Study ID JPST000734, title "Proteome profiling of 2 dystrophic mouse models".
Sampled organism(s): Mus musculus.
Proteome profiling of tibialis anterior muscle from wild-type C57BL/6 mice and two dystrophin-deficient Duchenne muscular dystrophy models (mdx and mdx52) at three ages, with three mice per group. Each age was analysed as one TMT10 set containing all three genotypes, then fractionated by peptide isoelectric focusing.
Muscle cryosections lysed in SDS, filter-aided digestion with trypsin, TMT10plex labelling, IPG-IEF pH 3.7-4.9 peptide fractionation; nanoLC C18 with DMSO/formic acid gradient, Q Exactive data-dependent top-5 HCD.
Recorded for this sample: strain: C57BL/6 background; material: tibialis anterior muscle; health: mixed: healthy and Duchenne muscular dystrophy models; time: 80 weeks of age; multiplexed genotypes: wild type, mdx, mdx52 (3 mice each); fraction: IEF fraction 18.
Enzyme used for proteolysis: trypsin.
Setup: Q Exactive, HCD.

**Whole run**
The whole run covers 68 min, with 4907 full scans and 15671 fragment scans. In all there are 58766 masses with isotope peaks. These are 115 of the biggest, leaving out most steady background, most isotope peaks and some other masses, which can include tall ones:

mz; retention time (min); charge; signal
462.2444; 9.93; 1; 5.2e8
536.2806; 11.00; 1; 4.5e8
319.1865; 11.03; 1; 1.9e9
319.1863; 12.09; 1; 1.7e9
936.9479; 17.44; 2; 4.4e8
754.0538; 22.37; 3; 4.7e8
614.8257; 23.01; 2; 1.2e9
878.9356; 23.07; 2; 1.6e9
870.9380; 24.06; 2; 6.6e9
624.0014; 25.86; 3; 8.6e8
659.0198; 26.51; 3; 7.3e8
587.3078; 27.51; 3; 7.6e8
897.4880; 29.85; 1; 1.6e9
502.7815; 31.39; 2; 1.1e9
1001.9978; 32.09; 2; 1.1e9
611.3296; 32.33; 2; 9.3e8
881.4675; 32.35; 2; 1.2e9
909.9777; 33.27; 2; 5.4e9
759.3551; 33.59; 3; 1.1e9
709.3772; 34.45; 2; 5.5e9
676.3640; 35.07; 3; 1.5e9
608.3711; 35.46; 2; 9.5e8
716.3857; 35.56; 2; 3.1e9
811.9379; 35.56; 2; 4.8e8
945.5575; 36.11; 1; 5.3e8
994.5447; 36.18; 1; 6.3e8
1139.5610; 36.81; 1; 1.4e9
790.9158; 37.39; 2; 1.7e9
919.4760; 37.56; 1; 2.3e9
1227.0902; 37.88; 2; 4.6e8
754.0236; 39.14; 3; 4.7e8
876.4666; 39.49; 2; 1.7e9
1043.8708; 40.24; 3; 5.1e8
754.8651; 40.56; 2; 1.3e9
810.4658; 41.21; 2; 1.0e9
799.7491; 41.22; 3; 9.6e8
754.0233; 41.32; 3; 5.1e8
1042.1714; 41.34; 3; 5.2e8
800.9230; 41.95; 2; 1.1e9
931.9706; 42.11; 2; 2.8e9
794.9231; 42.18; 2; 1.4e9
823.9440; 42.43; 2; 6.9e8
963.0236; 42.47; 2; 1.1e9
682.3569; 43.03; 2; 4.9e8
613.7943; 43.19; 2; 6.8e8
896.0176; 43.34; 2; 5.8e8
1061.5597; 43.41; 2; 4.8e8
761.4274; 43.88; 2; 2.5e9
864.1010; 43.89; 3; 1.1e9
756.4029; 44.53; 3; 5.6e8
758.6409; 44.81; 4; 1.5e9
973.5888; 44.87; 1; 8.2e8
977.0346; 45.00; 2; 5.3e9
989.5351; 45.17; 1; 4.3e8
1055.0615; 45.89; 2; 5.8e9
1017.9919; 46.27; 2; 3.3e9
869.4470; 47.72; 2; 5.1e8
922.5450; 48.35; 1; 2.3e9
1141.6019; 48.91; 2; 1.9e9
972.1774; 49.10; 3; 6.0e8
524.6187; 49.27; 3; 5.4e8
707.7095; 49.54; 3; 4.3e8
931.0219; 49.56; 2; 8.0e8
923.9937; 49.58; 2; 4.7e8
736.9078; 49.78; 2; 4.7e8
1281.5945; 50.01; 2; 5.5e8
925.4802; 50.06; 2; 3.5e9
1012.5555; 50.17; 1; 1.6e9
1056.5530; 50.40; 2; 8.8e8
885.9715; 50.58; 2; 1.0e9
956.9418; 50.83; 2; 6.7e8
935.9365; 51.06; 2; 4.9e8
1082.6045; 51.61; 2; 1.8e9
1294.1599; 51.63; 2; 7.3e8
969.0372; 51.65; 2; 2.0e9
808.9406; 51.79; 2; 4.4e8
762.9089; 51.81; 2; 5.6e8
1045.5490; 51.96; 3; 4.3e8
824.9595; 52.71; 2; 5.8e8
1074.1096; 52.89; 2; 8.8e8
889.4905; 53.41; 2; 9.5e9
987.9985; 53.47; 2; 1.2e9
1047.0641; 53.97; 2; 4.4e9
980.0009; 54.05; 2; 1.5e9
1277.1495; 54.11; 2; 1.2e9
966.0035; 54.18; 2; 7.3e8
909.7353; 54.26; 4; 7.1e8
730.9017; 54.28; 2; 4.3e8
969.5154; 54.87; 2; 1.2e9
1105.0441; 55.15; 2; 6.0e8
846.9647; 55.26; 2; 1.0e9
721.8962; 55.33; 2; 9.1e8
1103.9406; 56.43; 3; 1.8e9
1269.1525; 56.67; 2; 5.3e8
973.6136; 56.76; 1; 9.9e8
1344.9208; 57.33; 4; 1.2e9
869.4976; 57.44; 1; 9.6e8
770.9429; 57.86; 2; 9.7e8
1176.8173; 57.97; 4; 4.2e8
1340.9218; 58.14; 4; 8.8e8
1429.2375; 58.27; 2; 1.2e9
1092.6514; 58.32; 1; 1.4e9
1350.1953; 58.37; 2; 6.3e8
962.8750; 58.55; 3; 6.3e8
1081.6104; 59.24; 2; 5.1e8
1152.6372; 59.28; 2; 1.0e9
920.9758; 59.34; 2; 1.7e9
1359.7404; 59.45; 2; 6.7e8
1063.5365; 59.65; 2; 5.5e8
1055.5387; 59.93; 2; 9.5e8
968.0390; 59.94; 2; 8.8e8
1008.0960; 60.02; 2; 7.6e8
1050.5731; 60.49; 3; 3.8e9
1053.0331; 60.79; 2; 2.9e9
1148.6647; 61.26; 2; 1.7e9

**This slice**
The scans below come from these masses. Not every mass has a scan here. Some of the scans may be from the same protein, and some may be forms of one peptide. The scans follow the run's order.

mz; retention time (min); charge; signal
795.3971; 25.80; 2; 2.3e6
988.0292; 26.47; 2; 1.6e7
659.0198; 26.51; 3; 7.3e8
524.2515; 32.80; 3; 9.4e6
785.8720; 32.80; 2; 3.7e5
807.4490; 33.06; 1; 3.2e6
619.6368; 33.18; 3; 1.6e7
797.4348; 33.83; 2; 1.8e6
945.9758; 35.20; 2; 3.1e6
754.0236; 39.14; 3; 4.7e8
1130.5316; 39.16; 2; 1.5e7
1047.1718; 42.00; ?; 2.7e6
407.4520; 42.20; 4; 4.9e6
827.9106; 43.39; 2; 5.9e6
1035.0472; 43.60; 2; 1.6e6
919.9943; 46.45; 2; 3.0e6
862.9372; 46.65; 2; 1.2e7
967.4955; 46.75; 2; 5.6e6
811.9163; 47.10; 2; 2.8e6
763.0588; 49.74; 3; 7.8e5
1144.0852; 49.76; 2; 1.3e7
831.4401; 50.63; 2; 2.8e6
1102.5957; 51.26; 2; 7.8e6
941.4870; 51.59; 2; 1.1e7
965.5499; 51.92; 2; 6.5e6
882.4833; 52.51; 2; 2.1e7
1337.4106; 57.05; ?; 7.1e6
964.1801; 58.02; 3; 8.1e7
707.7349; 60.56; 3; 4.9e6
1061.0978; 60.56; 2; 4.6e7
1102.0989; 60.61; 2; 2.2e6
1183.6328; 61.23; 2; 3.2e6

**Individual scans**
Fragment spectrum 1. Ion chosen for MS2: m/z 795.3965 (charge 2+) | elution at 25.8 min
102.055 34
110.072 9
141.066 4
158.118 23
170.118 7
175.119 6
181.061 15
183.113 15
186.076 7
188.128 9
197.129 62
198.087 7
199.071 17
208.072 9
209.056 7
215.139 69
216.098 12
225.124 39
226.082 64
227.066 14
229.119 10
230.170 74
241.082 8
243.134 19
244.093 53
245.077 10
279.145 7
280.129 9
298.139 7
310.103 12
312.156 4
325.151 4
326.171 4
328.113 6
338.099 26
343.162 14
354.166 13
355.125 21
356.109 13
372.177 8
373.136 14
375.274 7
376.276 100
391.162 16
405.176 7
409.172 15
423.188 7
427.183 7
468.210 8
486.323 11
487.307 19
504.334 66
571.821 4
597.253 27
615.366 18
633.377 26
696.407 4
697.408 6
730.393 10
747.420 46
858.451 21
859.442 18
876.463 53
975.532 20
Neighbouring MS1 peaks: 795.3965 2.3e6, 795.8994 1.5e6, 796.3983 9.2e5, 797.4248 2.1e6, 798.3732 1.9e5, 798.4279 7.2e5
Potential peptides:
#1 ELENEVENEQK[TMT6plex] (prob. 0.99)
What each peak is: y1 at 376.276, y2 at 504.334, y3 at 633.377, y4 at 747.420, y5 at 876.463, y6 at 975.532, b2 at 243.134, b3 at 372.177, y2-18 at 486.323, y2-17 at 487.307, y3-18 at 615.366, y4-17 at 730.393, y5-18 at 858.451, y5-17 at 859.442, b2-18 at 225.124, b3-18 at 354.166, b4-18 at 468.210, b5-18 at 597.253, a1 at 102.055, a2 at 215.139, internal-EN-28 at 216.098, internal-EN-18 at 226.082, internal-EV at 229.119, internal-EN at 244.093, internal-NEV-18 at 325.151, internal-NEV at 343.162, internal-ENE-18 at 355.125, internal-ENE at 373.136, intact tag at 230.170

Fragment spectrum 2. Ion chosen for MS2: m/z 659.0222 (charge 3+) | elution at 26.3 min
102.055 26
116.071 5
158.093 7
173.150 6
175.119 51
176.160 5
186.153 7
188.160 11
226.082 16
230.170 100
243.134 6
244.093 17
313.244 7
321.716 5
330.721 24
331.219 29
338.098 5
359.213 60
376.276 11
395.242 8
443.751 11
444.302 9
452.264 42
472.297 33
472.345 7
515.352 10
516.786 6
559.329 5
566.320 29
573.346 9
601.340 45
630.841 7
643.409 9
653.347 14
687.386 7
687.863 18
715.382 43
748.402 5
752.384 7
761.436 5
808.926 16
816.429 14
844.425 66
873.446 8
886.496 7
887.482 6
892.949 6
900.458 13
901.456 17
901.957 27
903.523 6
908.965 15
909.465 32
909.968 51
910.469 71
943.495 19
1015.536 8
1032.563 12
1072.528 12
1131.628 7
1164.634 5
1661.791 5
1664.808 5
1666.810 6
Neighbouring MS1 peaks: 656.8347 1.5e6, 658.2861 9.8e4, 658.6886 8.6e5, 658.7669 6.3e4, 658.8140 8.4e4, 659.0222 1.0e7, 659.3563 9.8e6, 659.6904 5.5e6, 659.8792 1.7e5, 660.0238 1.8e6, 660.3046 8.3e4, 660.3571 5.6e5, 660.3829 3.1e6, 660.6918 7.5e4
Potential peptides:
#1 [TMT6plex]-ELENEVENEQK[TMT6plex]R (prob. 0.99)
What each peak is: y1 at 175.119, y3(2+) at 330.721, y4(2+) at 395.242, y5 at 903.523, y5(2+) at 452.264, y6 at 1032.563, y6(2+) at 516.786, y7 at 1131.628, y7(2+) at 566.320, y8(2+) at 630.841, y9(2+) at 687.863, y10(2+) at 752.384, y11(2+) at 808.926, b1 at 359.213, b2 at 472.297, b3 at 601.340, b4 at 715.382, b5 at 844.425, b6 at 943.495, b7 at 1072.528, y1-17 at 158.093, y2-17 at 515.352, y3-17 at 643.409, y5-17 at 886.496, y5-17(2+) at 443.751, y6-17 at 1015.536, a1 at 331.219, a2 at 444.302, a3 at 573.346, a4 at 687.386, a5 at 816.429, p-17(3+) at 653.347, internal-EN-18 at 226.082, internal-LE at 243.134, internal-EN at 244.093, imm(E) at 102.055, intact tag at 230.170

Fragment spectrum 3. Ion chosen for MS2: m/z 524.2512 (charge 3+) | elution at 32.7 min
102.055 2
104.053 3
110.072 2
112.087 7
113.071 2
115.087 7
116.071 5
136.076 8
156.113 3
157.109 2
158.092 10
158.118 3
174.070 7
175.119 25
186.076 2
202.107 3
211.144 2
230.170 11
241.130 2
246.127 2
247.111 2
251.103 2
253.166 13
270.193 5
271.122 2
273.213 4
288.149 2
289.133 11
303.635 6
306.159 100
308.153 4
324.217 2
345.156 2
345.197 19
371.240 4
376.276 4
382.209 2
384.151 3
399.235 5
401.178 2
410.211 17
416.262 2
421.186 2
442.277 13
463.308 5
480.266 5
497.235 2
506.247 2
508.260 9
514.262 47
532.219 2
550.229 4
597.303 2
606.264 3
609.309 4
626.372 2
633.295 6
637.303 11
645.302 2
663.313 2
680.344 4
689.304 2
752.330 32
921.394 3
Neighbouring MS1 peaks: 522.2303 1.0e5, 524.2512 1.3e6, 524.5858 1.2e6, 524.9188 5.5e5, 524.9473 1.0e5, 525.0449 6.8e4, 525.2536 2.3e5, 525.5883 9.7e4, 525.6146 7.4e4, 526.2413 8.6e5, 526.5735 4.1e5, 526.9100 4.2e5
Potential peptides:
#1 [TMT6plex]-DYEDLREDMR (prob. 0.99)
What each peak is: y1 at 175.119, y2 at 306.159, y3 at 421.186, y4 at 550.229, y6(2+) at 410.211, b1 at 345.197, b2 at 508.260, b3 at 637.303, b4 at 752.330, b8(2+) at 633.295, y1-18 at 157.109, y1-17 at 158.092, y2-18 at 288.149, y2-17 at 289.133, y4-18 at 532.219, y5-17 at 689.304, y5-17(2+) at 345.156, a2 at 480.266, a3 at 609.309, internal-LR at 270.193, internal-LRE at 399.235, internal-RED at 401.178, internal-EDLR at 514.262, imm(E) at 102.055, imm(M) at 104.053, imm(R-17) at 112.087, imm(Y) at 136.076, intact tag at 230.170

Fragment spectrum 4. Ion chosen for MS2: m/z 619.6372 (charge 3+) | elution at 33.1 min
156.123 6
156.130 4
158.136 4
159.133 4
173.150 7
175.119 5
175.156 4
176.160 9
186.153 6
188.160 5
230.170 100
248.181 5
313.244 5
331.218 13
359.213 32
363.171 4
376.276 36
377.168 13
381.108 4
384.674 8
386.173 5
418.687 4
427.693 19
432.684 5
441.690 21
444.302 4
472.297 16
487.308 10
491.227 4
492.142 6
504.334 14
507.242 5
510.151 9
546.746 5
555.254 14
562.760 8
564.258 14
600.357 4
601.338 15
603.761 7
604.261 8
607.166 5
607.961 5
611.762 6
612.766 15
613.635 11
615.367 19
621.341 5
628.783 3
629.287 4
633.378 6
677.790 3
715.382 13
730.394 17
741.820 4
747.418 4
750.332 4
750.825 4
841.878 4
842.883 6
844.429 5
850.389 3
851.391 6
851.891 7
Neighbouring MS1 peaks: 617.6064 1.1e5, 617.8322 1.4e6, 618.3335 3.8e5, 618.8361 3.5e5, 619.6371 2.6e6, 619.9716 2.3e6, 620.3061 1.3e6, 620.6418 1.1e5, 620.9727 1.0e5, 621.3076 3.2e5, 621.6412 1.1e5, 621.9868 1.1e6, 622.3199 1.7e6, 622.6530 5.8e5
Compared with scan 1, this peptide measures about 267.11 Da heavier. The peaks in common include that scan's y1, y2, y3 and y4.
Potential peptides:
#1 [TMT6plex]-ELENEVENEQK[TMT6plex], carrying a calcium ion in place of two protons (+37.947 Da) at an undetermined site (prob. 0.90)
What each peak is: y1 at 376.276, y2 at 504.334, y3 at 633.378, y4 at 747.418, y6(2+) at 507.242, y8(2+) at 628.783, b1 at 359.213, b2 at 472.297, b3 at 601.338, b4 at 715.382, b5 at 844.429, y2-17 at 487.308, y3-18 at 615.367, y4-17 at 730.394, y7-18(2+) at 562.760, a1 at 331.218, a2 at 444.302, p-18(3+) at 613.635, internal-VE[Cation:Ca]N at 381.108, internal-NEVE[Cation:Ca] at 510.151, intact tag at 230.170, y8(2+) iso1 at 629.287

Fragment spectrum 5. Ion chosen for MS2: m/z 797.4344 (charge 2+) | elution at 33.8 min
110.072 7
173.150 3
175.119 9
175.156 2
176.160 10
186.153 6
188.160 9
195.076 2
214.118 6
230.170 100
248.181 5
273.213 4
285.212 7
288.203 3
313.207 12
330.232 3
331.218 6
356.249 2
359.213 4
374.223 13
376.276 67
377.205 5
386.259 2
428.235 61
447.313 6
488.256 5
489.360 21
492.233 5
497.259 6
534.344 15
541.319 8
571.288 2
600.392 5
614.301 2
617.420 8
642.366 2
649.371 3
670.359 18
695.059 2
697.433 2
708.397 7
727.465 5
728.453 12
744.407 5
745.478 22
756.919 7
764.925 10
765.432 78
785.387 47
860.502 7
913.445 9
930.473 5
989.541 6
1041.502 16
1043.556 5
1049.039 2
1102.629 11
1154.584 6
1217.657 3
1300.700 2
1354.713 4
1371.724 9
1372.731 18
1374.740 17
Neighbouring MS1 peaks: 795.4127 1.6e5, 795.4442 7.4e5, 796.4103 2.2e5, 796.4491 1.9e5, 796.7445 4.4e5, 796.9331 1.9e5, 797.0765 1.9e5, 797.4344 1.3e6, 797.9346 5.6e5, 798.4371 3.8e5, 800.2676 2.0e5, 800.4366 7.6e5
Potential peptides:
#1 [TMT6plex]-M[Oxidation]DLEDQQIK[TMT6plex] (prob. 0.99)
What each peak is: y1 at 376.276, y2 at 489.360, y3 at 617.420, y4 at 745.478, y5 at 860.502, y6 at 989.541, y7 at 1102.629, y8 at 1217.657, b1 at 377.205, b2 at 492.233, y3-17 at 600.392, y4-18 at 727.465, y4-17 at 728.453, b2-64 at 428.235, b3-64 at 541.319, b4-64 at 670.359, b5-64 at 785.387, b6-64 at 913.445, b7-64 at 1041.502, b8-64 at 1154.584, p-64(2+) at 765.432, intact tag at 230.170

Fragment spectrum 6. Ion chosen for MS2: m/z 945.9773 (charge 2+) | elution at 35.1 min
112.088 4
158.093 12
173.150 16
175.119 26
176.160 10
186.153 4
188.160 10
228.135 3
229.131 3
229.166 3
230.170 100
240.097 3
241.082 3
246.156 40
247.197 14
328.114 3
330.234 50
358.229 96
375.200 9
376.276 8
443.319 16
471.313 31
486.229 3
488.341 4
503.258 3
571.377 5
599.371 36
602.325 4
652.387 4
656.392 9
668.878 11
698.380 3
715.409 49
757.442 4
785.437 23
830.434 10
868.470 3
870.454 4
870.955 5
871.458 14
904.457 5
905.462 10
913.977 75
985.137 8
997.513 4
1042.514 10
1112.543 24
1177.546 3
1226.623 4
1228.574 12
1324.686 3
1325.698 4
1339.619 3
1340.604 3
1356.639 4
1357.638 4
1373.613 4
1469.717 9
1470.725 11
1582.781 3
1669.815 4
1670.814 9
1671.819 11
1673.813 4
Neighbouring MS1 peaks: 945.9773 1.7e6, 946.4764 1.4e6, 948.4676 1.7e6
Potential peptides:
#1 [TMT6plex]-QIQGEM[Oxidation]EDIVQEAR (prob. 0.99)
What each peak is: y1 at 175.119, y2 at 246.156, y3 at 375.200, y4 at 503.258, y5 at 602.325, y6 at 715.409, y7 at 830.434, b1 at 358.229, b2 at 471.313, b3 at 599.371, b4 at 656.392, b5 at 785.437, y1-17 at 158.093, y2-17 at 229.131, y4-17 at 486.229, y6-17 at 698.380, y9-64 at 1042.514, y11-64 at 1228.574, y12-64 at 1356.639, y13-64 at 1469.717, b6-64 at 868.470, b7-64 at 997.513, b8-64 at 1112.543, b10-64 at 1324.686, a1 at 330.234, a2 at 443.319, a3 at 571.377, a5 at 757.442, p-64(2+) at 913.977, internal-VQ at 228.135, imm(R-17) at 112.088, intact tag at 230.170, b10-64 iso1 at 1325.698, y12-64 iso1 at 1357.638, y13-64 iso1 at 1470.725

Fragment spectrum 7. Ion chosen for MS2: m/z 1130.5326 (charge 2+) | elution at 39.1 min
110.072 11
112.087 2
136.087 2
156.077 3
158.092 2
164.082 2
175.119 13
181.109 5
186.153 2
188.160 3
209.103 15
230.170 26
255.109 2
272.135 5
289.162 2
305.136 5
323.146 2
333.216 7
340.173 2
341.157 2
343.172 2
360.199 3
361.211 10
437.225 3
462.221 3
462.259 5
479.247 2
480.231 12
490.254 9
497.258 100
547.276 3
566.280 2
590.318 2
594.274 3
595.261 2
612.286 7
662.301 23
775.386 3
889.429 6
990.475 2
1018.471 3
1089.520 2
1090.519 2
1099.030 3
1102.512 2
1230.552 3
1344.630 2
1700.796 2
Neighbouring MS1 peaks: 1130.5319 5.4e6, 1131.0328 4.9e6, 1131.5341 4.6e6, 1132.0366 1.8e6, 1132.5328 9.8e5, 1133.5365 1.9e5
Potential peptides:
#1 [TMT6plex]-MEGDLNEM[Oxidation]EIQLN[Deamidated]HANR (prob. 0.99)
What each peak is: y1 at 175.119, y2 at 289.162, y3 at 360.199, y4 at 497.258, y5 at 612.286, b1 at 361.211, b2 at 490.254, b3 at 547.276, b4 at 662.301, b5 at 775.386, b6 at 889.429, b7 at 1018.471, y1-17 at 158.092, y2-17 at 272.135, y3-17 at 343.172, y4-18 at 479.247, y4-17 at 480.231, y5-17 at 595.261, b9-64 at 1230.552, a1 at 333.216, a2 at 462.259, a7 at 990.475, internal-HA-28 at 181.109, internal-HA at 209.103, internal-HAN at 323.146, imm(H) at 110.072, imm(R-17) at 112.087, intact tag at 230.170

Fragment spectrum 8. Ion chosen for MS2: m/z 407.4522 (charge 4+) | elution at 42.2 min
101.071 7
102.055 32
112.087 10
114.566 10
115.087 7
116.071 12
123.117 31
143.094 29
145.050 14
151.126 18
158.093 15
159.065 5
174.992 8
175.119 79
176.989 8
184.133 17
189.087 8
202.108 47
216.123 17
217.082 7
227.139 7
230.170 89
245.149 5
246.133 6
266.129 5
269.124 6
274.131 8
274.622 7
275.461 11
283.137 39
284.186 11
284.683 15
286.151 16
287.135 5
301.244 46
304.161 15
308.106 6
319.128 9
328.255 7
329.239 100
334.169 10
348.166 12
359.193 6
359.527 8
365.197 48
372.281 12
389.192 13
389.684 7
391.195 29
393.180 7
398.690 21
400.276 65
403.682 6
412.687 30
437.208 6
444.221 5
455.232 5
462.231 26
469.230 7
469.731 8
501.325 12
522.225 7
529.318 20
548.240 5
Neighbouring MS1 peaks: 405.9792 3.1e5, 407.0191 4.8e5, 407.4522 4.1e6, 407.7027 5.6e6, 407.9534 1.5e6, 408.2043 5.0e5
Potential peptides:
#1 [TMT6plex]-VAEQELLDASER, carrying a calcium ion in place of two protons (+37.947 Da) at an undetermined site (prob. 0.90)
What each peak is: y1 at 175.119, y2 at 304.161, y3 at 391.195, y4 at 462.231, y5(2+) at 308.106, b1 at 329.239, b2 at 400.276, b3 at 529.318, y1-17 at 158.093, y2-18 at 286.151, y2-17 at 287.135, y4-18 at 444.221, a1 at 301.244, a2 at 372.281, a3 at 501.325, imm(Q) at 101.071, imm(E) at 102.055, imm(R-17) at 112.087, intact tag at 230.170

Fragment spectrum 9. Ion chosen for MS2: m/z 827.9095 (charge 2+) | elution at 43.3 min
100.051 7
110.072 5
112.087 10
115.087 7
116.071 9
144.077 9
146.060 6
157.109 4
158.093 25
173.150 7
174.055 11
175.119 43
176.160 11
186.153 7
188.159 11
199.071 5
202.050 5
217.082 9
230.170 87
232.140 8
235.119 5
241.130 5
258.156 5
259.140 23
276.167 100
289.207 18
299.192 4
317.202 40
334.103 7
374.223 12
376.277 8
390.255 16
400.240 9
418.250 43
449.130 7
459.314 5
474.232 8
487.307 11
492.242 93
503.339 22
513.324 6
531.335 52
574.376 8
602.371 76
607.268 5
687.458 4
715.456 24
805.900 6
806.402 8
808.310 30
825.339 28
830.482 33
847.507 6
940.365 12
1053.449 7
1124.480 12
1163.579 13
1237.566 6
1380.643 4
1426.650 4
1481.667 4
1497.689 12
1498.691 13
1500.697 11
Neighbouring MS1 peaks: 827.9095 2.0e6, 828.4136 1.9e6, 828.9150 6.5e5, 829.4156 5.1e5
Potential peptides:
#1 [TMT6plex]-STLAIDW[Dioxidation]DSETR (prob. 0.90)
What each peak is: y1 at 175.119, y2 at 276.167, y4 at 492.242, y5 at 607.268, y6 at 825.339, y7 at 940.365, y8 at 1053.449, y9 at 1124.480, y10 at 1237.566, b1 at 317.202, b2 at 418.250, b3 at 531.335, b4 at 602.371, b5 at 715.456, b6 at 830.482, b8 at 1163.579, y1-18 at 157.109, y1-17 at 158.093, y2-18 at 258.156, y2-17 at 259.140, y4-18 at 474.232, y6-17 at 808.310, b2-18 at 400.240, b3-18 at 513.324, a1 at 289.207, a2 at 390.255, a3 at 503.339, a4 at 574.376, a5 at 687.458, internal-SE-18 at 199.071, internal-SE at 217.082, internal-DW[Dioxidation] at 334.103, internal-DW[Dioxidation]D at 449.130, imm(R-17) at 112.087, intact tag at 230.170

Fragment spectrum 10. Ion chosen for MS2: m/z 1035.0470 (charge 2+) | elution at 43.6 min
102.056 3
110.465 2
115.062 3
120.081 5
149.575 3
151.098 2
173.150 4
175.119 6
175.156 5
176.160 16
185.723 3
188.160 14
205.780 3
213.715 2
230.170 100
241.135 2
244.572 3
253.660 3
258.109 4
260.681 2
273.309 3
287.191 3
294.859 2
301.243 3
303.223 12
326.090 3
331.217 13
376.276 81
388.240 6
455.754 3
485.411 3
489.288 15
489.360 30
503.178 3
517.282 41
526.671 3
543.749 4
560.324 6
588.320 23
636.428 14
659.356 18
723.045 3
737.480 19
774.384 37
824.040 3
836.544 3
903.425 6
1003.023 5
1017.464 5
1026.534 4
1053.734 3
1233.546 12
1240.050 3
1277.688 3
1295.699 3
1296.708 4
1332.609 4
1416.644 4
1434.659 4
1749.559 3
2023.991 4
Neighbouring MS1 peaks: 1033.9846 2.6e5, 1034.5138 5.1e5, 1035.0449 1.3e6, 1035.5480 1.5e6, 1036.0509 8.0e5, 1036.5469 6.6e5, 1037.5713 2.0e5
Potential peptides:
#1 [TMT6plex]-TGEAADENSEVTFIK[TMT6plex] (prob. 0.99)
What each peak is: y1 at 376.276, y2 at 489.360, y3 at 636.428, y4 at 737.480, y5 at 836.544, y9 at 1295.699, b1 at 331.217, b2 at 388.240, b3 at 517.282, b4 at 588.320, b5 at 659.356, b6 at 774.384, b7 at 903.425, b8 at 1017.464, b10 at 1233.546, b11 at 1332.609, y9-18 at 1277.688, b12-17 at 1416.644, a1 at 303.223, a3 at 489.288, a4 at 560.324, p-17(2+) at 1026.534, internal-GEA at 258.109, imm(E) at 102.056, imm(F) at 120.081, intact tag at 230.170, y9 iso1 at 1296.708

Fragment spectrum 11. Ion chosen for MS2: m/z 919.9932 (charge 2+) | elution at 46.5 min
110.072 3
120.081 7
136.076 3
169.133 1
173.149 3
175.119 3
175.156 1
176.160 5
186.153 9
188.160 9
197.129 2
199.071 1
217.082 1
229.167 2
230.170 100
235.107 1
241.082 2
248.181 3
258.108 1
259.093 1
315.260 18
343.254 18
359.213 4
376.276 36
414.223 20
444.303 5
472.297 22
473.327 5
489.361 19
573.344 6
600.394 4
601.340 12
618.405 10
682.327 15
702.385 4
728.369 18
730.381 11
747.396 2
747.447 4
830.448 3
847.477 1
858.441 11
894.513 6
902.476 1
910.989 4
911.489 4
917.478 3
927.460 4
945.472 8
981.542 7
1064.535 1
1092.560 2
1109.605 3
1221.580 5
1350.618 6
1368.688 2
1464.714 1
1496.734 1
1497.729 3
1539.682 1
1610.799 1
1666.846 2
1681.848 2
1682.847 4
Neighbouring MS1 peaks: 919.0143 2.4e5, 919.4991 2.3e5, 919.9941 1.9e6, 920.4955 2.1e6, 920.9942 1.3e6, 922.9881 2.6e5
Potential peptides:
#1 [TMT6plex]-IEEEQSFEELK[TMT6plex] (prob. 0.99)
What each peak is: y1 at 376.276, y2 at 489.361, y3 at 618.405, y4 at 747.447, y5 at 894.513, y6 at 981.542, y7 at 1109.605, y10 at 1496.734, b1 at 343.254, b2 at 472.297, b3 at 601.340, b4 at 730.381, b5 at 858.441, b6 at 945.472, b8 at 1221.580, b9 at 1350.618, y3-18 at 600.394, b6-18 at 927.460, a1 at 315.260, a2 at 444.303, a3 at 573.344, a4 at 702.385, a5 at 830.448, a6 at 917.478, p-18(2+) at 910.989, p-17(2+) at 911.489, internal-SF at 235.107, internal-EE-18 at 241.082, internal-EQ at 258.108, internal-EE at 259.093, imm(F) at 120.081, intact tag at 230.170

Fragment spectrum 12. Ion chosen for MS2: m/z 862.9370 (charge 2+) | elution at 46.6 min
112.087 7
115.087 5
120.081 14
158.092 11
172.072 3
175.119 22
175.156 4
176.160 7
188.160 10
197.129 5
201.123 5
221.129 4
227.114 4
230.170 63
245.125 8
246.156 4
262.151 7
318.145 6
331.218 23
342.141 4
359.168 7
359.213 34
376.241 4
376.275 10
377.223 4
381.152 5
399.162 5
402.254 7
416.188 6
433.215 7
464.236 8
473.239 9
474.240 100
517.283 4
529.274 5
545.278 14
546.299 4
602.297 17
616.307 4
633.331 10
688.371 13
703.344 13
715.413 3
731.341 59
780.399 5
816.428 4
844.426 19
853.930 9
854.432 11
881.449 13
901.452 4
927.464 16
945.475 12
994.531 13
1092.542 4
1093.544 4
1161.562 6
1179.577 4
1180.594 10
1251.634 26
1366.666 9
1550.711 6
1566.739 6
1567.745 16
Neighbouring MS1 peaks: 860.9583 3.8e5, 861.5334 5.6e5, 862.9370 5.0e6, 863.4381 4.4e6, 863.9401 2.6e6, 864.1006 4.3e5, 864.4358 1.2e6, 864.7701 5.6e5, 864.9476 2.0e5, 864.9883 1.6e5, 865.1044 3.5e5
Potential peptides:
#1 [TMT6plex]-EDAGEITFSLGNSR (prob. 0.99)
What each peak is: y1 at 175.119, y2 at 262.151, y4 at 433.215, y5 at 546.299, y6 at 633.331, y7 at 780.399, y8 at 881.449, y9 at 994.531, y11 at 1180.594, y12 at 1251.634, y13 at 1366.666, b1 at 359.213, b2 at 474.240, b3 at 545.278, b4 at 602.297, b5 at 731.341, b6 at 844.426, b7 at 945.475, b8 at 1092.542, b9 at 1179.577, y1-17 at 158.092, y2-17 at 245.125, y3-17 at 359.168, y4-17 at 416.188, y5-17 at 529.274, y6-17 at 616.307, b7-18 at 927.464, b9-18 at 1161.562, a1 at 331.218, a3 at 517.283, a5 at 703.344, a6 at 816.428, p-18(2+) at 853.930, internal-GN at 172.072, internal-SL at 201.123, imm(R-17) at 112.087, imm(F) at 120.081, intact tag at 230.170, p-18(2+) iso1 at 854.432, b8 iso1 at 1093.544

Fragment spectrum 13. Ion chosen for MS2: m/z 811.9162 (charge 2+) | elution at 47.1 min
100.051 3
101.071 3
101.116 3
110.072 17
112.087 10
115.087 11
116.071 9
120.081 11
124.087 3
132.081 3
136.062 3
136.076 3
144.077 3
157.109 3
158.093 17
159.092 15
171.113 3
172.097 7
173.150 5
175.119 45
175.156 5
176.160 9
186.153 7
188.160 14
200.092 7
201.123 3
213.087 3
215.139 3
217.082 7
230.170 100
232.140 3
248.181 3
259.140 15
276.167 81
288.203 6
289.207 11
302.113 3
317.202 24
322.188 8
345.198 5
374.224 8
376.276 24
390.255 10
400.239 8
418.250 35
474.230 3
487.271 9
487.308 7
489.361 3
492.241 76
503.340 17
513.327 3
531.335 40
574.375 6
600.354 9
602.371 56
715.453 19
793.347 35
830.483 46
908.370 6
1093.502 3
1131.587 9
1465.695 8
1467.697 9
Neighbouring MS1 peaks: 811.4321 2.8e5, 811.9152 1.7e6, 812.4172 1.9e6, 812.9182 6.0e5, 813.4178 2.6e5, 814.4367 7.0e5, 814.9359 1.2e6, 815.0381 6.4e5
Compared with scan 9, the neutral mass is about 31.99 Da lighter. The peaks in common include that scan's b2, b3, b4, b5, b6, y1, y2 and y4. Shifted by that mass: that scan's b8 to 1131.587, y6 to 793.347, y7 to 908.370.
Potential peptides:
#1 [TMT6plex]-STLAIDWDSETR (prob. 0.99)
What each peak is: y1 at 175.119, y2 at 276.167, y4 at 492.241, y6 at 793.347, y7 at 908.370, b1 at 317.202, b2 at 418.250, b3 at 531.335, b4 at 602.371, b5 at 715.453, b6 at 830.483, b8 at 1131.587, y1-18 at 157.109, y1-17 at 158.093, y2-17 at 259.140, y4-18 at 474.230, b2-18 at 400.239, b3-18 at 513.327, a1 at 289.207, a2 at 390.255, a3 at 503.340, a4 at 574.375, internal-TL at 215.139, internal-SE at 217.082, internal-DW at 302.113, imm(R-17) at 112.087, imm(W) at 159.092, intact tag at 230.170

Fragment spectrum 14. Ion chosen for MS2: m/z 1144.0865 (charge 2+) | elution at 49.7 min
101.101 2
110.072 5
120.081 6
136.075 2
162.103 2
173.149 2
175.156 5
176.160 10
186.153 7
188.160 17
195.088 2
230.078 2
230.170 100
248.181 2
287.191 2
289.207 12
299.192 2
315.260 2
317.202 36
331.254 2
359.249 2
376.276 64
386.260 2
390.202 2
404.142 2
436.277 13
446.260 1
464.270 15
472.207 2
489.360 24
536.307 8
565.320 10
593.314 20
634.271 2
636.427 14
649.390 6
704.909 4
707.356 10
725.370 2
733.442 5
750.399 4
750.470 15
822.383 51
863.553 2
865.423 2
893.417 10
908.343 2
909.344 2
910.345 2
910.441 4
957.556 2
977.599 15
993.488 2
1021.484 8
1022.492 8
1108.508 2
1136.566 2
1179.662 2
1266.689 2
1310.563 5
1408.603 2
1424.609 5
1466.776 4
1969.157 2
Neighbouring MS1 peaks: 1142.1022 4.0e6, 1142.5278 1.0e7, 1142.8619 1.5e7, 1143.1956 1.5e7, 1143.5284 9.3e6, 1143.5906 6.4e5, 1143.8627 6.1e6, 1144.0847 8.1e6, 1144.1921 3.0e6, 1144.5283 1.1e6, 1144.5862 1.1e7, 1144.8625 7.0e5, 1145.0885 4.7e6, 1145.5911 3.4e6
Potential peptides:
#1 [TMT6plex]-SFENDAQSSDNINFLK[TMT6plex] (prob. 0.99)
What each peak is: y1 at 376.276, y2 at 489.360, y3 at 636.427, y4 at 750.470, y5 at 863.553, y6 at 977.599, y8 at 1179.662, y9 at 1266.689, b1 at 317.202, b2 at 464.270, b3 at 593.314, b4 at 707.356, b5 at 822.383, b6 at 893.417, b7 at 1021.484, b8 at 1108.508, b10 at 1310.563, b11 at 1424.609, y1-17 at 359.249, y4-17 at 733.442, b2-18 at 446.260, a1 at 289.207, a2 at 436.277, a3 at 565.320, a6 at 865.423, a7 at 993.488, internal-ND at 230.078, internal-SSDN at 404.142, imm(F) at 120.081, intact tag at 230.170, b7 iso1 at 1022.492

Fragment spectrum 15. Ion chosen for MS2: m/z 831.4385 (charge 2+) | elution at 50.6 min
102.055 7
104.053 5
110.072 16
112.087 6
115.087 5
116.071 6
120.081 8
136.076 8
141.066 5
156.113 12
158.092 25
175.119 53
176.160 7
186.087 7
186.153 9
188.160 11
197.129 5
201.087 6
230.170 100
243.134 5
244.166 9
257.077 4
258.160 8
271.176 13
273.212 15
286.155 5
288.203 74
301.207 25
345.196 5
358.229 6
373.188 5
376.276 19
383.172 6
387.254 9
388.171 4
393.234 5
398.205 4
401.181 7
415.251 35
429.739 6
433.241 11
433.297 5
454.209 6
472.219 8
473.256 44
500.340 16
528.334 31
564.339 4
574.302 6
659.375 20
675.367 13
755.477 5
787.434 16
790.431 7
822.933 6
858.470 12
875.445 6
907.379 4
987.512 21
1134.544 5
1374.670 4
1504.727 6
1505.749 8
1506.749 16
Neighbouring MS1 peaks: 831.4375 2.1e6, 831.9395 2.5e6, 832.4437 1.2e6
Potential peptides:
#1 [TMT6plex]-ANLM[Oxidation]QAEIEELR (prob. 0.99)
What each peak is: y1 at 175.119, y2 at 288.203, y5 at 659.375, y8 at 987.512, y9 at 1134.544, b1 at 301.207, b2 at 415.251, b3 at 528.334, b4 at 675.367, b10 at 1374.670, y1-17 at 158.092, y2-17 at 271.176, a1 at 273.212, a2 at 387.254, a3 at 500.340, p-17(2+) at 822.933, internal-AE at 201.087, internal-EI at 243.134, imm(E) at 102.055, imm(M) at 104.053, imm(R-17) at 112.087, intact tag at 230.170

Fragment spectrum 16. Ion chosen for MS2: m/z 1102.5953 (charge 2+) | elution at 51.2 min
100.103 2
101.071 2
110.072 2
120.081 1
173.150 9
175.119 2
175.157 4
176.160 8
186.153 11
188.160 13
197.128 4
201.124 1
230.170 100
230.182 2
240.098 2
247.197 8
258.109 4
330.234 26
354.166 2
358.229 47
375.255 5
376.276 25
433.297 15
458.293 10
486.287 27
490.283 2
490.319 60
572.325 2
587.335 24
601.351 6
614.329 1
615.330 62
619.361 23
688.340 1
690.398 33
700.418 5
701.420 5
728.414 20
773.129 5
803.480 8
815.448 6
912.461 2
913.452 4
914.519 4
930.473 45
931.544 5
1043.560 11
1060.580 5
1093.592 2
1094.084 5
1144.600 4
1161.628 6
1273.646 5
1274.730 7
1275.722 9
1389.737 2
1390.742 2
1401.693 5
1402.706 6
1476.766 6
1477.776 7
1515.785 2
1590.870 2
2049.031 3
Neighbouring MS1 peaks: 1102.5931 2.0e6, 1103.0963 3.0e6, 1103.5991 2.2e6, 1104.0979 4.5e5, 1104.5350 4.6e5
Potential peptides:
#1 [TMT6plex]-QQEISDLTEQIAEGGK[TMT6plex] (prob. 0.99)
What each peak is: y1 at 376.276, y2 at 433.297, y3 at 490.319, y4 at 619.361, y5 at 690.398, y6 at 803.480, y7 at 931.544, y8 at 1060.580, y9 at 1161.628, y10 at 1274.730, y11 at 1389.737, y12 at 1476.766, b1 at 358.229, b2 at 486.287, b3 at 615.330, b4 at 728.414, b5 at 815.448, b6 at 930.473, b7 at 1043.560, b8 at 1144.600, b9 at 1273.646, b10 at 1401.693, y4-18 at 601.351, y7-17 at 914.519, b6-18 at 912.461, b6-17 at 913.452, a1 at 330.234, a2 at 458.293, a3 at 587.335, a4 at 700.418, p-18(2+) at 1093.592, p-17(2+) at 1094.084, internal-IS at 201.124, internal-QE-18 at 240.098, internal-QE at 258.109, imm(Q) at 101.071, intact tag at 230.170, y10 iso1 at 1275.722, y11 iso1 at 1390.742, b10 iso1 at 1402.706, y12 iso1 at 1477.776

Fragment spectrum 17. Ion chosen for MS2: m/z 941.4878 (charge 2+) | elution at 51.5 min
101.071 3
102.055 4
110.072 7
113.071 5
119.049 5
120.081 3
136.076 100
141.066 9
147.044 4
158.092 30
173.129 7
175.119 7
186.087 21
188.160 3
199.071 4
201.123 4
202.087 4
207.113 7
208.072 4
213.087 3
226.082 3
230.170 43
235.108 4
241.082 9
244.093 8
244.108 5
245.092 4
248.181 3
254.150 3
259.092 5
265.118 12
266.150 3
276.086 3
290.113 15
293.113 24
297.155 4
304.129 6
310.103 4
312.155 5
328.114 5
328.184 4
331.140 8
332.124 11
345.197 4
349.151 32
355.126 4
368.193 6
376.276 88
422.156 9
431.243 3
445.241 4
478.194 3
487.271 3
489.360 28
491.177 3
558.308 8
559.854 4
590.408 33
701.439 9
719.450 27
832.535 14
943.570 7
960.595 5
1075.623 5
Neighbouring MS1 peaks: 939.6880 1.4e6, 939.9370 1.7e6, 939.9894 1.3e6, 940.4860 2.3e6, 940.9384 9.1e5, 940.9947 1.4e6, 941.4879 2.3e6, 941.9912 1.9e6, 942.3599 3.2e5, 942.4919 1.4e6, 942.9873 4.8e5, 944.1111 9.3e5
Potential peptides:
#1 NAYEESLDQLETLK[TMT6plex] (prob. 0.99)
What each peak is: y1 at 376.276, y2 at 489.360, y3 at 590.408, y4 at 719.450, y5 at 832.535, y6 at 960.595, y7 at 1075.623, b2 at 186.087, b3 at 349.151, b4 at 478.194, y4-18 at 701.439, y6-17 at 943.570, b3-18 at 331.140, b3-17 at 332.124, a2 at 158.092, internal-SL-28 at 173.129, internal-SL at 201.123, internal-AY-28 at 207.113, internal-AY at 235.108, internal-EE-18 at 241.082, internal-DQ at 244.093, internal-EE at 259.092, internal-YE-28 at 265.118, internal-YE at 293.113, internal-YEE at 422.156, imm(Q) at 101.071, imm(E) at 102.055, imm(Y) at 136.076, intact tag at 230.170

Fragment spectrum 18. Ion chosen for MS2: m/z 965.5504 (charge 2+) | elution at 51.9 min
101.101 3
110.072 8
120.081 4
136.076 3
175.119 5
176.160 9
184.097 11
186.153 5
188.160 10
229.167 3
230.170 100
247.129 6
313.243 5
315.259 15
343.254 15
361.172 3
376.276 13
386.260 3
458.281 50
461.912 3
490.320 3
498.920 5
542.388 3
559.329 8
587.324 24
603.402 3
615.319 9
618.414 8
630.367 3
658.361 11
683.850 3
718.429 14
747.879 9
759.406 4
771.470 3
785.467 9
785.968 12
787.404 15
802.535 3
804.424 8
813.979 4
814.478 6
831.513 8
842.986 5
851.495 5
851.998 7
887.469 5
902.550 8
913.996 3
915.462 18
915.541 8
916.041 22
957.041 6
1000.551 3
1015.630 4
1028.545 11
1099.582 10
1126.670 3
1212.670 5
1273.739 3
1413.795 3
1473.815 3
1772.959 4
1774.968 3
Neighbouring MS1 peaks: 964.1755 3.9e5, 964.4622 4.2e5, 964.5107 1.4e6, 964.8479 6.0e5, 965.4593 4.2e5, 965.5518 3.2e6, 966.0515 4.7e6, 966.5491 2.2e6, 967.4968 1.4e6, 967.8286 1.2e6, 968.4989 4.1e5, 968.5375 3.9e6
Potential peptides:
#1 [TMT6plex]-LDEAEQLALK[Succinyl]GGK[TMT6plex] (prob. 0.45)
#2 [TMT6plex]-LDEAEQIALK[Succinyl]GGK[TMT6plex] (prob. 0.45)
The sequence fits with Ile and with Leu.
What each peak is (best match): y1 at 376.276, y3 at 490.320, y4 at 718.429, y5 at 831.513, y6 at 902.550, y7 at 1015.630, b1 at 343.254, b2 at 458.281, b3 at 587.324, b4 at 658.361, b5 at 787.404, b6 at 915.462, b7 at 1028.545, b8 at 1099.582, b9 at 1212.670, y8-17 at 1126.670, a1 at 315.259, a3 at 559.329, a4 at 630.367, a5 at 759.406, a6 at 887.469, a7 at 1000.551, p-17(2+) at 957.041, intact tag at 230.170

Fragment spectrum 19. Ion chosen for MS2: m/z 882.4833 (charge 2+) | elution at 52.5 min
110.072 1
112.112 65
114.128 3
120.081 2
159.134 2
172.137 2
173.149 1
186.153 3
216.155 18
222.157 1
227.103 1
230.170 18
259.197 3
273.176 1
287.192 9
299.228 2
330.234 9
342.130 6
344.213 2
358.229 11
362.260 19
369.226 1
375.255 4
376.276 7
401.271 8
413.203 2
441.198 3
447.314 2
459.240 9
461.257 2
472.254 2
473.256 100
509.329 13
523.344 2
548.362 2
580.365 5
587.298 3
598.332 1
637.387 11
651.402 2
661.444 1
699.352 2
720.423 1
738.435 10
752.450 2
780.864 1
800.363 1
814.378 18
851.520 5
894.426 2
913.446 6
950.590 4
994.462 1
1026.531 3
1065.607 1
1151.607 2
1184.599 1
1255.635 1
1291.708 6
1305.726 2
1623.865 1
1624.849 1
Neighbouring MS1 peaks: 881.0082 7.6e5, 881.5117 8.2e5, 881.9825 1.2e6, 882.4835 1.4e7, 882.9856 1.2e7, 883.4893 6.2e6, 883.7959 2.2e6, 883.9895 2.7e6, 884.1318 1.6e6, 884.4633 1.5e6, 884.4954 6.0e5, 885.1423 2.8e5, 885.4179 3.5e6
Potential peptides:
#1 [TMT6plex]-GADPEDVITGGFK[TMT6plex] (prob. 0.75)
What each peak is: y1 at 376.276, y2 at 523.344, y3 at 580.365, y4 at 637.387, y5 at 738.435, y6 at 851.520, y7 at 950.590, y8 at 1065.607, y10 at 1291.708, b1 at 287.192, b2 at 358.229, b3 at 473.256, b5 at 699.352, b6 at 814.378, b7 at 913.446, b8 at 1026.531, b10 at 1184.599, y5-18 at 720.423, a1 at 259.197, a2 at 330.234, internal-PE at 227.103, internal-DPE at 342.130, internal-PEDV at 441.198, imm(F) at 120.081, intact tag at 230.170

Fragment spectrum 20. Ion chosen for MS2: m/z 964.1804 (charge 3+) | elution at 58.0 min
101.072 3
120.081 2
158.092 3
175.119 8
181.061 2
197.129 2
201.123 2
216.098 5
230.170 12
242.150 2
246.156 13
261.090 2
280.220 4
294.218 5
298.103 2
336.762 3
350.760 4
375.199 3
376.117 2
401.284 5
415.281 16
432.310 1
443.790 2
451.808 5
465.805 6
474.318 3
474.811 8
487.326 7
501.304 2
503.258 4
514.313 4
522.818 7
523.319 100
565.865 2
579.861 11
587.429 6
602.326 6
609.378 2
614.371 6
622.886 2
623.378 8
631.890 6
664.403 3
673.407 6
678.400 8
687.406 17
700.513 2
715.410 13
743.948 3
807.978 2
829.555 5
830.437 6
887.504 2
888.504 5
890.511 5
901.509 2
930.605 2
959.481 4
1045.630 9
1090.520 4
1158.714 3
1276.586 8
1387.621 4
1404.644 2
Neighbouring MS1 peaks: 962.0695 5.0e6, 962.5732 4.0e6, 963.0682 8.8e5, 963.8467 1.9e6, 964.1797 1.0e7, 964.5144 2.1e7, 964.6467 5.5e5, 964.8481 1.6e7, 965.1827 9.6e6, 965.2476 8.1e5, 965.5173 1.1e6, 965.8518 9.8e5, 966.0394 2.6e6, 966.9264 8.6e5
Relative to scan 6, the neutral mass is about 999.58 Da heavier. Shared peaks include scan 6's y1, y2, y3, y4, y5, y6 and y7.
Potential peptides:
#1 [TMT6plex]-K[TMT6plex]LETDISQIQGEMEDIVQEAR (prob. 0.99)
What each peak is: y1 at 175.119, y2 at 246.156, y3 at 375.199, y4 at 503.258, y5 at 602.326, y6 at 715.410, y7 at 830.437, y8 at 959.481, y9 at 1090.520, y11 at 1276.586, y12 at 1404.644, b1 at 587.429, b1(2+) at 294.218, b2 at 700.513, b2(2+) at 350.760, b3 at 829.555, b3(2+) at 415.281, b4 at 930.605, b4(2+) at 465.805, b5 at 1045.630, b5(2+) at 523.319, b6 at 1158.714, b6(2+) at 579.861, b7(2+) at 623.378, b8(2+) at 687.406, b9(2+) at 743.948, b10(2+) at 807.978, y1-17 at 158.092, y12-17 at 1387.621, b5-18(2+) at 514.313, b7-18(2+) at 614.371, b8-18(2+) at 678.400, internal-IS at 201.123, internal-SQ at 216.098, internal-QI at 242.150, internal-EM at 261.090, internal-MED at 376.117, imm(Q) at 101.072, intact tag at 230.170

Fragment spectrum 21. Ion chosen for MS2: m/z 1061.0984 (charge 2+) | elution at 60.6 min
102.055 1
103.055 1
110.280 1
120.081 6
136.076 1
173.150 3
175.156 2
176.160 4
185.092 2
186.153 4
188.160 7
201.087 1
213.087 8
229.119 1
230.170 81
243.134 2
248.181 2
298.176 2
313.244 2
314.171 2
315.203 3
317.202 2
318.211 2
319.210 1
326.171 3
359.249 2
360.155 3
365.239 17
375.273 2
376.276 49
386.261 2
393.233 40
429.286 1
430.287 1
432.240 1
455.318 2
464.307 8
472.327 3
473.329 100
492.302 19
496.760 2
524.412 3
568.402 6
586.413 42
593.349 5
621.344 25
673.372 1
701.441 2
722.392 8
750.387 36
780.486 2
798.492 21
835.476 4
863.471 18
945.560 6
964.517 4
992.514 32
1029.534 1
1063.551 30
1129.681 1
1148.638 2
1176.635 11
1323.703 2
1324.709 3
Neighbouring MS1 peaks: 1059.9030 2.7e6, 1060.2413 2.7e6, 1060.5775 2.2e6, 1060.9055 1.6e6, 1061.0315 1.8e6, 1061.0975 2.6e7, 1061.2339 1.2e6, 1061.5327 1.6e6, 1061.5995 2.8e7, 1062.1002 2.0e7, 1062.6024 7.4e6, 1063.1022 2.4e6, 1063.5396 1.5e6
Potential peptides:
#1 [TMT6plex]-YVEELEALFPDLPK[TMT6plex] (prob. 0.99)
What each peak is: y1 at 376.276, y2 at 473.329, y3 at 586.413, y4 at 701.441, y5 at 798.492, y6 at 945.560, y8 at 1129.681, b1 at 393.233, b2 at 492.302, b3 at 621.344, b4 at 750.387, b5 at 863.471, b6 at 992.514, b7 at 1063.551, b8 at 1176.635, b9 at 1323.703, y1-17 at 359.249, y2-18 at 455.318, y3-18 at 568.402, y5-18 at 780.486, a1 at 365.239, a2 at 464.307, a3 at 593.349, a4 at 722.392, a5 at 835.476, a6 at 964.517, a8 at 1148.638, internal-PD-28 at 185.092, internal-EA at 201.087, internal-PD at 213.087, internal-VE at 229.119, internal-EL at 243.134, internal-LEA at 314.171, internal-PDL at 326.171, internal-FPD at 360.155, imm(E) at 102.055, imm(F) at 120.081, imm(Y) at 136.076, intact tag at 230.170, b9 iso1 at 1324.709

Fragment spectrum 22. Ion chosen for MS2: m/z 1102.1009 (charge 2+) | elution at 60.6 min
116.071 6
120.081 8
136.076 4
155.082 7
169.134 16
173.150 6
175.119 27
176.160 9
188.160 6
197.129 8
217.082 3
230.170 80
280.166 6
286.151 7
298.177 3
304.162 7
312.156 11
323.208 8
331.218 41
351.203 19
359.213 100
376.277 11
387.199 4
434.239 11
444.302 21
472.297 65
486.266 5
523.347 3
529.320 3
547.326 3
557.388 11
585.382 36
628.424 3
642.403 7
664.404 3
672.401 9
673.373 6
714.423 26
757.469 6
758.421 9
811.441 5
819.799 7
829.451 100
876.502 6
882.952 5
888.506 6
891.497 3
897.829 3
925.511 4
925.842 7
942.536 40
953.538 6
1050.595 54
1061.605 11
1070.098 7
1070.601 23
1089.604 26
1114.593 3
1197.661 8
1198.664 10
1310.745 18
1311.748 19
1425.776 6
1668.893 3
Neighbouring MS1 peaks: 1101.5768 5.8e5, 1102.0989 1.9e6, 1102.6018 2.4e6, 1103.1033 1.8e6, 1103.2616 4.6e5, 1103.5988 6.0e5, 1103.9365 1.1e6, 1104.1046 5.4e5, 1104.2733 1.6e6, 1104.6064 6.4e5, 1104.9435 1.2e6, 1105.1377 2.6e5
Potential peptides:
#1 [TMT6plex]-ELLEDLFPGPVTLVM[Oxidation]ER (prob. 0.99)
What each peak is: y1 at 175.119, y2 at 304.162, y10 at 1114.593, b1 at 359.213, b2 at 472.297, b3 at 585.382, b4 at 714.423, b5 at 829.451, b6 at 942.536, b7 at 1089.604, y2-18 at 286.151, y3-64 at 387.199, y4-64 at 486.266, y9-64 at 953.538, y10-64 at 1050.595, y11-64 at 1197.661, y12-64 at 1310.745, y13-64 at 1425.776, b5-18 at 811.441, a1 at 331.218, a2 at 444.302, a3 at 557.388, a7 at 1061.605, p-64(2+) at 1070.098, internal-PG at 155.082, internal-PV-28 at 169.134, internal-PV at 197.129, internal-PVT-18 at 280.166, internal-PVT at 298.177, internal-PGPV at 351.203, imm(F) at 120.081, intact tag at 230.170, y11-64 iso1 at 1198.664, y12-64 iso1 at 1311.748

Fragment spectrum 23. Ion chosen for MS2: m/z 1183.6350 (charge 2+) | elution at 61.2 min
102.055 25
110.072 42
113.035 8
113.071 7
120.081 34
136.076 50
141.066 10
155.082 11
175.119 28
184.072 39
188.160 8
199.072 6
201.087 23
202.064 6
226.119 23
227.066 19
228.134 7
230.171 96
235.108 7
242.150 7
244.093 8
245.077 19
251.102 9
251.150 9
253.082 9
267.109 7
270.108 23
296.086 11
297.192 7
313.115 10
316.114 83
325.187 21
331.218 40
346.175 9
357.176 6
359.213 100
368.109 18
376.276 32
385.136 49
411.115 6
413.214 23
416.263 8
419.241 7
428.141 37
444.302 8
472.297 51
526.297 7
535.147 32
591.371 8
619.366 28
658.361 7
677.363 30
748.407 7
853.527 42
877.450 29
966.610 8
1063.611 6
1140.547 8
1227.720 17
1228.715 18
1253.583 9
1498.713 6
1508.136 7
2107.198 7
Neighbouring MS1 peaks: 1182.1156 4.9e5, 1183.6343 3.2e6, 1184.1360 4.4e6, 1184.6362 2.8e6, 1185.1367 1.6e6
Potential peptides:
#1 [TMT6plex]-ELFEEFDNFLPGAVIGIAR (prob. 0.99)
What each peak is: y1 at 175.119, y4 at 416.263, y9 at 853.527, y10 at 966.610, y12 at 1227.720, b1 at 359.213, b2 at 472.297, b3 at 619.366, b4 at 748.407, b5 at 877.450, b8 at 1253.583, a1 at 331.218, a2 at 444.302, a3 at 591.371, internal-PGA at 226.119, internal-GAV at 228.134, internal-GIA at 242.150, internal-PGAV at 325.187, imm(E) at 102.055, imm(F) at 120.081, intact tag at 230.171, y12 iso1 at 1228.715

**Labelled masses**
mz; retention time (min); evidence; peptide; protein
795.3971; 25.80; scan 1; ELENEVENEQK[TMT6plex]; Myh4
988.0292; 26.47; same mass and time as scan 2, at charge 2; [TMT6plex]-ELENEVENEQK[TMT6plex]R; Myh4
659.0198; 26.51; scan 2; [TMT6plex]-ELENEVENEQK[TMT6plex]R; Myh4
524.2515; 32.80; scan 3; [TMT6plex]-DYEDLREDMR; Lamc1
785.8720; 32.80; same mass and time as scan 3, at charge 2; [TMT6plex]-DYEDLREDMR; Lamc1
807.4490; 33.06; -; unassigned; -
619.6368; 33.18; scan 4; [TMT6plex]-ELENEVENEQK[TMT6plex] and a calcium ion in place of two protons (+37.947 Da), position not fixed by the fragments; Myh4
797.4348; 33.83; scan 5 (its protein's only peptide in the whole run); [TMT6plex]-M[Oxidation]DLEDQQIK[TMT6plex]; Supt5h (rests on one peptide)
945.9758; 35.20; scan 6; [TMT6plex]-QIQGEM[Oxidation]EDIVQEAR; Myh4 (or a close relative)
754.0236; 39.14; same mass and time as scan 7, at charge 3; [TMT6plex]-MEGDLNEM[Oxidation]EIQLN[Deamidated]HANR; Myh4 (or a close relative)
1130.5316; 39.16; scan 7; [TMT6plex]-MEGDLNEM[Oxidation]EIQLN[Deamidated]HANR; Myh4 (or a close relative)
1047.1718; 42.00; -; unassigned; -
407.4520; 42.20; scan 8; [TMT6plex]-VAEQELLDASER plus a calcium ion in place of two protons (+37.947 Da), site not determined; Myh4
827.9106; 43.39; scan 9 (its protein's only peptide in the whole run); [TMT6plex]-STLAIDW[Dioxidation]DSETR; Usp4 (rests on one peptide)
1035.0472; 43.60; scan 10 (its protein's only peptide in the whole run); [TMT6plex]-TGEAADENSEVTFIK[TMT6plex]; C5 (rests on one peptide)
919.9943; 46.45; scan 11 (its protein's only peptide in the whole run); [TMT6plex]-IEEEQSFEELK[TMT6plex]; Vps13d (rests on one peptide)
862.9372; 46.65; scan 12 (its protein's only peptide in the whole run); [TMT6plex]-EDAGEITFSLGNSR; Obsl1 (rests on one peptide)
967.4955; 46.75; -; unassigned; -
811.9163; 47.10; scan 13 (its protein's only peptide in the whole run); [TMT6plex]-STLAIDWDSETR; Usp4 (rests on one peptide)
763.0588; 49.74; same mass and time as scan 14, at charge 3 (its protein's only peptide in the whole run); [TMT6plex]-SFENDAQSSDNINFLK[TMT6plex]; Inppl1 (rests on one peptide)
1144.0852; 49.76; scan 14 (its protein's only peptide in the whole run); [TMT6plex]-SFENDAQSSDNINFLK[TMT6plex]; Inppl1 (rests on one peptide)
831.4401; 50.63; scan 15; [TMT6plex]-ANLM[Oxidation]QAEIEELR; Myh4
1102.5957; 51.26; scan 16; [TMT6plex]-QQEISDLTEQIAEGGK[TMT6plex]; Myh4 (or a close relative)
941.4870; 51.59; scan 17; NAYEESLDQLETLK[TMT6plex]; Myh4 (or a close relative)
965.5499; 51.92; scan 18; [TMT6plex]-LDEAEQLALK[Succinyl]GGK[TMT6plex] (I or L uncertain); Myh4 (or a close relative)
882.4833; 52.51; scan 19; [TMT6plex]-GADPEDVITGGFK[TMT6plex] (uncertain); -
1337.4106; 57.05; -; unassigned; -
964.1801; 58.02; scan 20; [TMT6plex]-K[TMT6plex]LETDISQIQGEMEDIVQEAR; Myh4 (or a close relative)
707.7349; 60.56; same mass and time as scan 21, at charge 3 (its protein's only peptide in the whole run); [TMT6plex]-YVEELEALFPDLPK[TMT6plex]; Prune1 (rests on one peptide)
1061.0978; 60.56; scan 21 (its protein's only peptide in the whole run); [TMT6plex]-YVEELEALFPDLPK[TMT6plex]; Prune1 (rests on one peptide)
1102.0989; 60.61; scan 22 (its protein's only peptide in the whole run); [TMT6plex]-ELLEDLFPGPVTLVM[Oxidation]ER; Yrdc (rests on one peptide)
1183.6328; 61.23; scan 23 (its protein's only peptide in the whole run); [TMT6plex]-ELFEEFDNFLPGAVIGIAR; Xxylt1 (rests on one peptide)

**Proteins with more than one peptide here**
- Scans 1, 2, 4, 6, 7, 8, 15, 16, 17, 18 and 20: 10 peptides of Myosin-4 (Myh4, Q5SX39). These scans cover residues 1490-1503, 1510-1525, 1622-1638, 1682-1693, 1705-1716, 1733-1753, 1801-1813 and 1825-1836 of its 1939 residues. 6 of the peptides could also come from a close relative.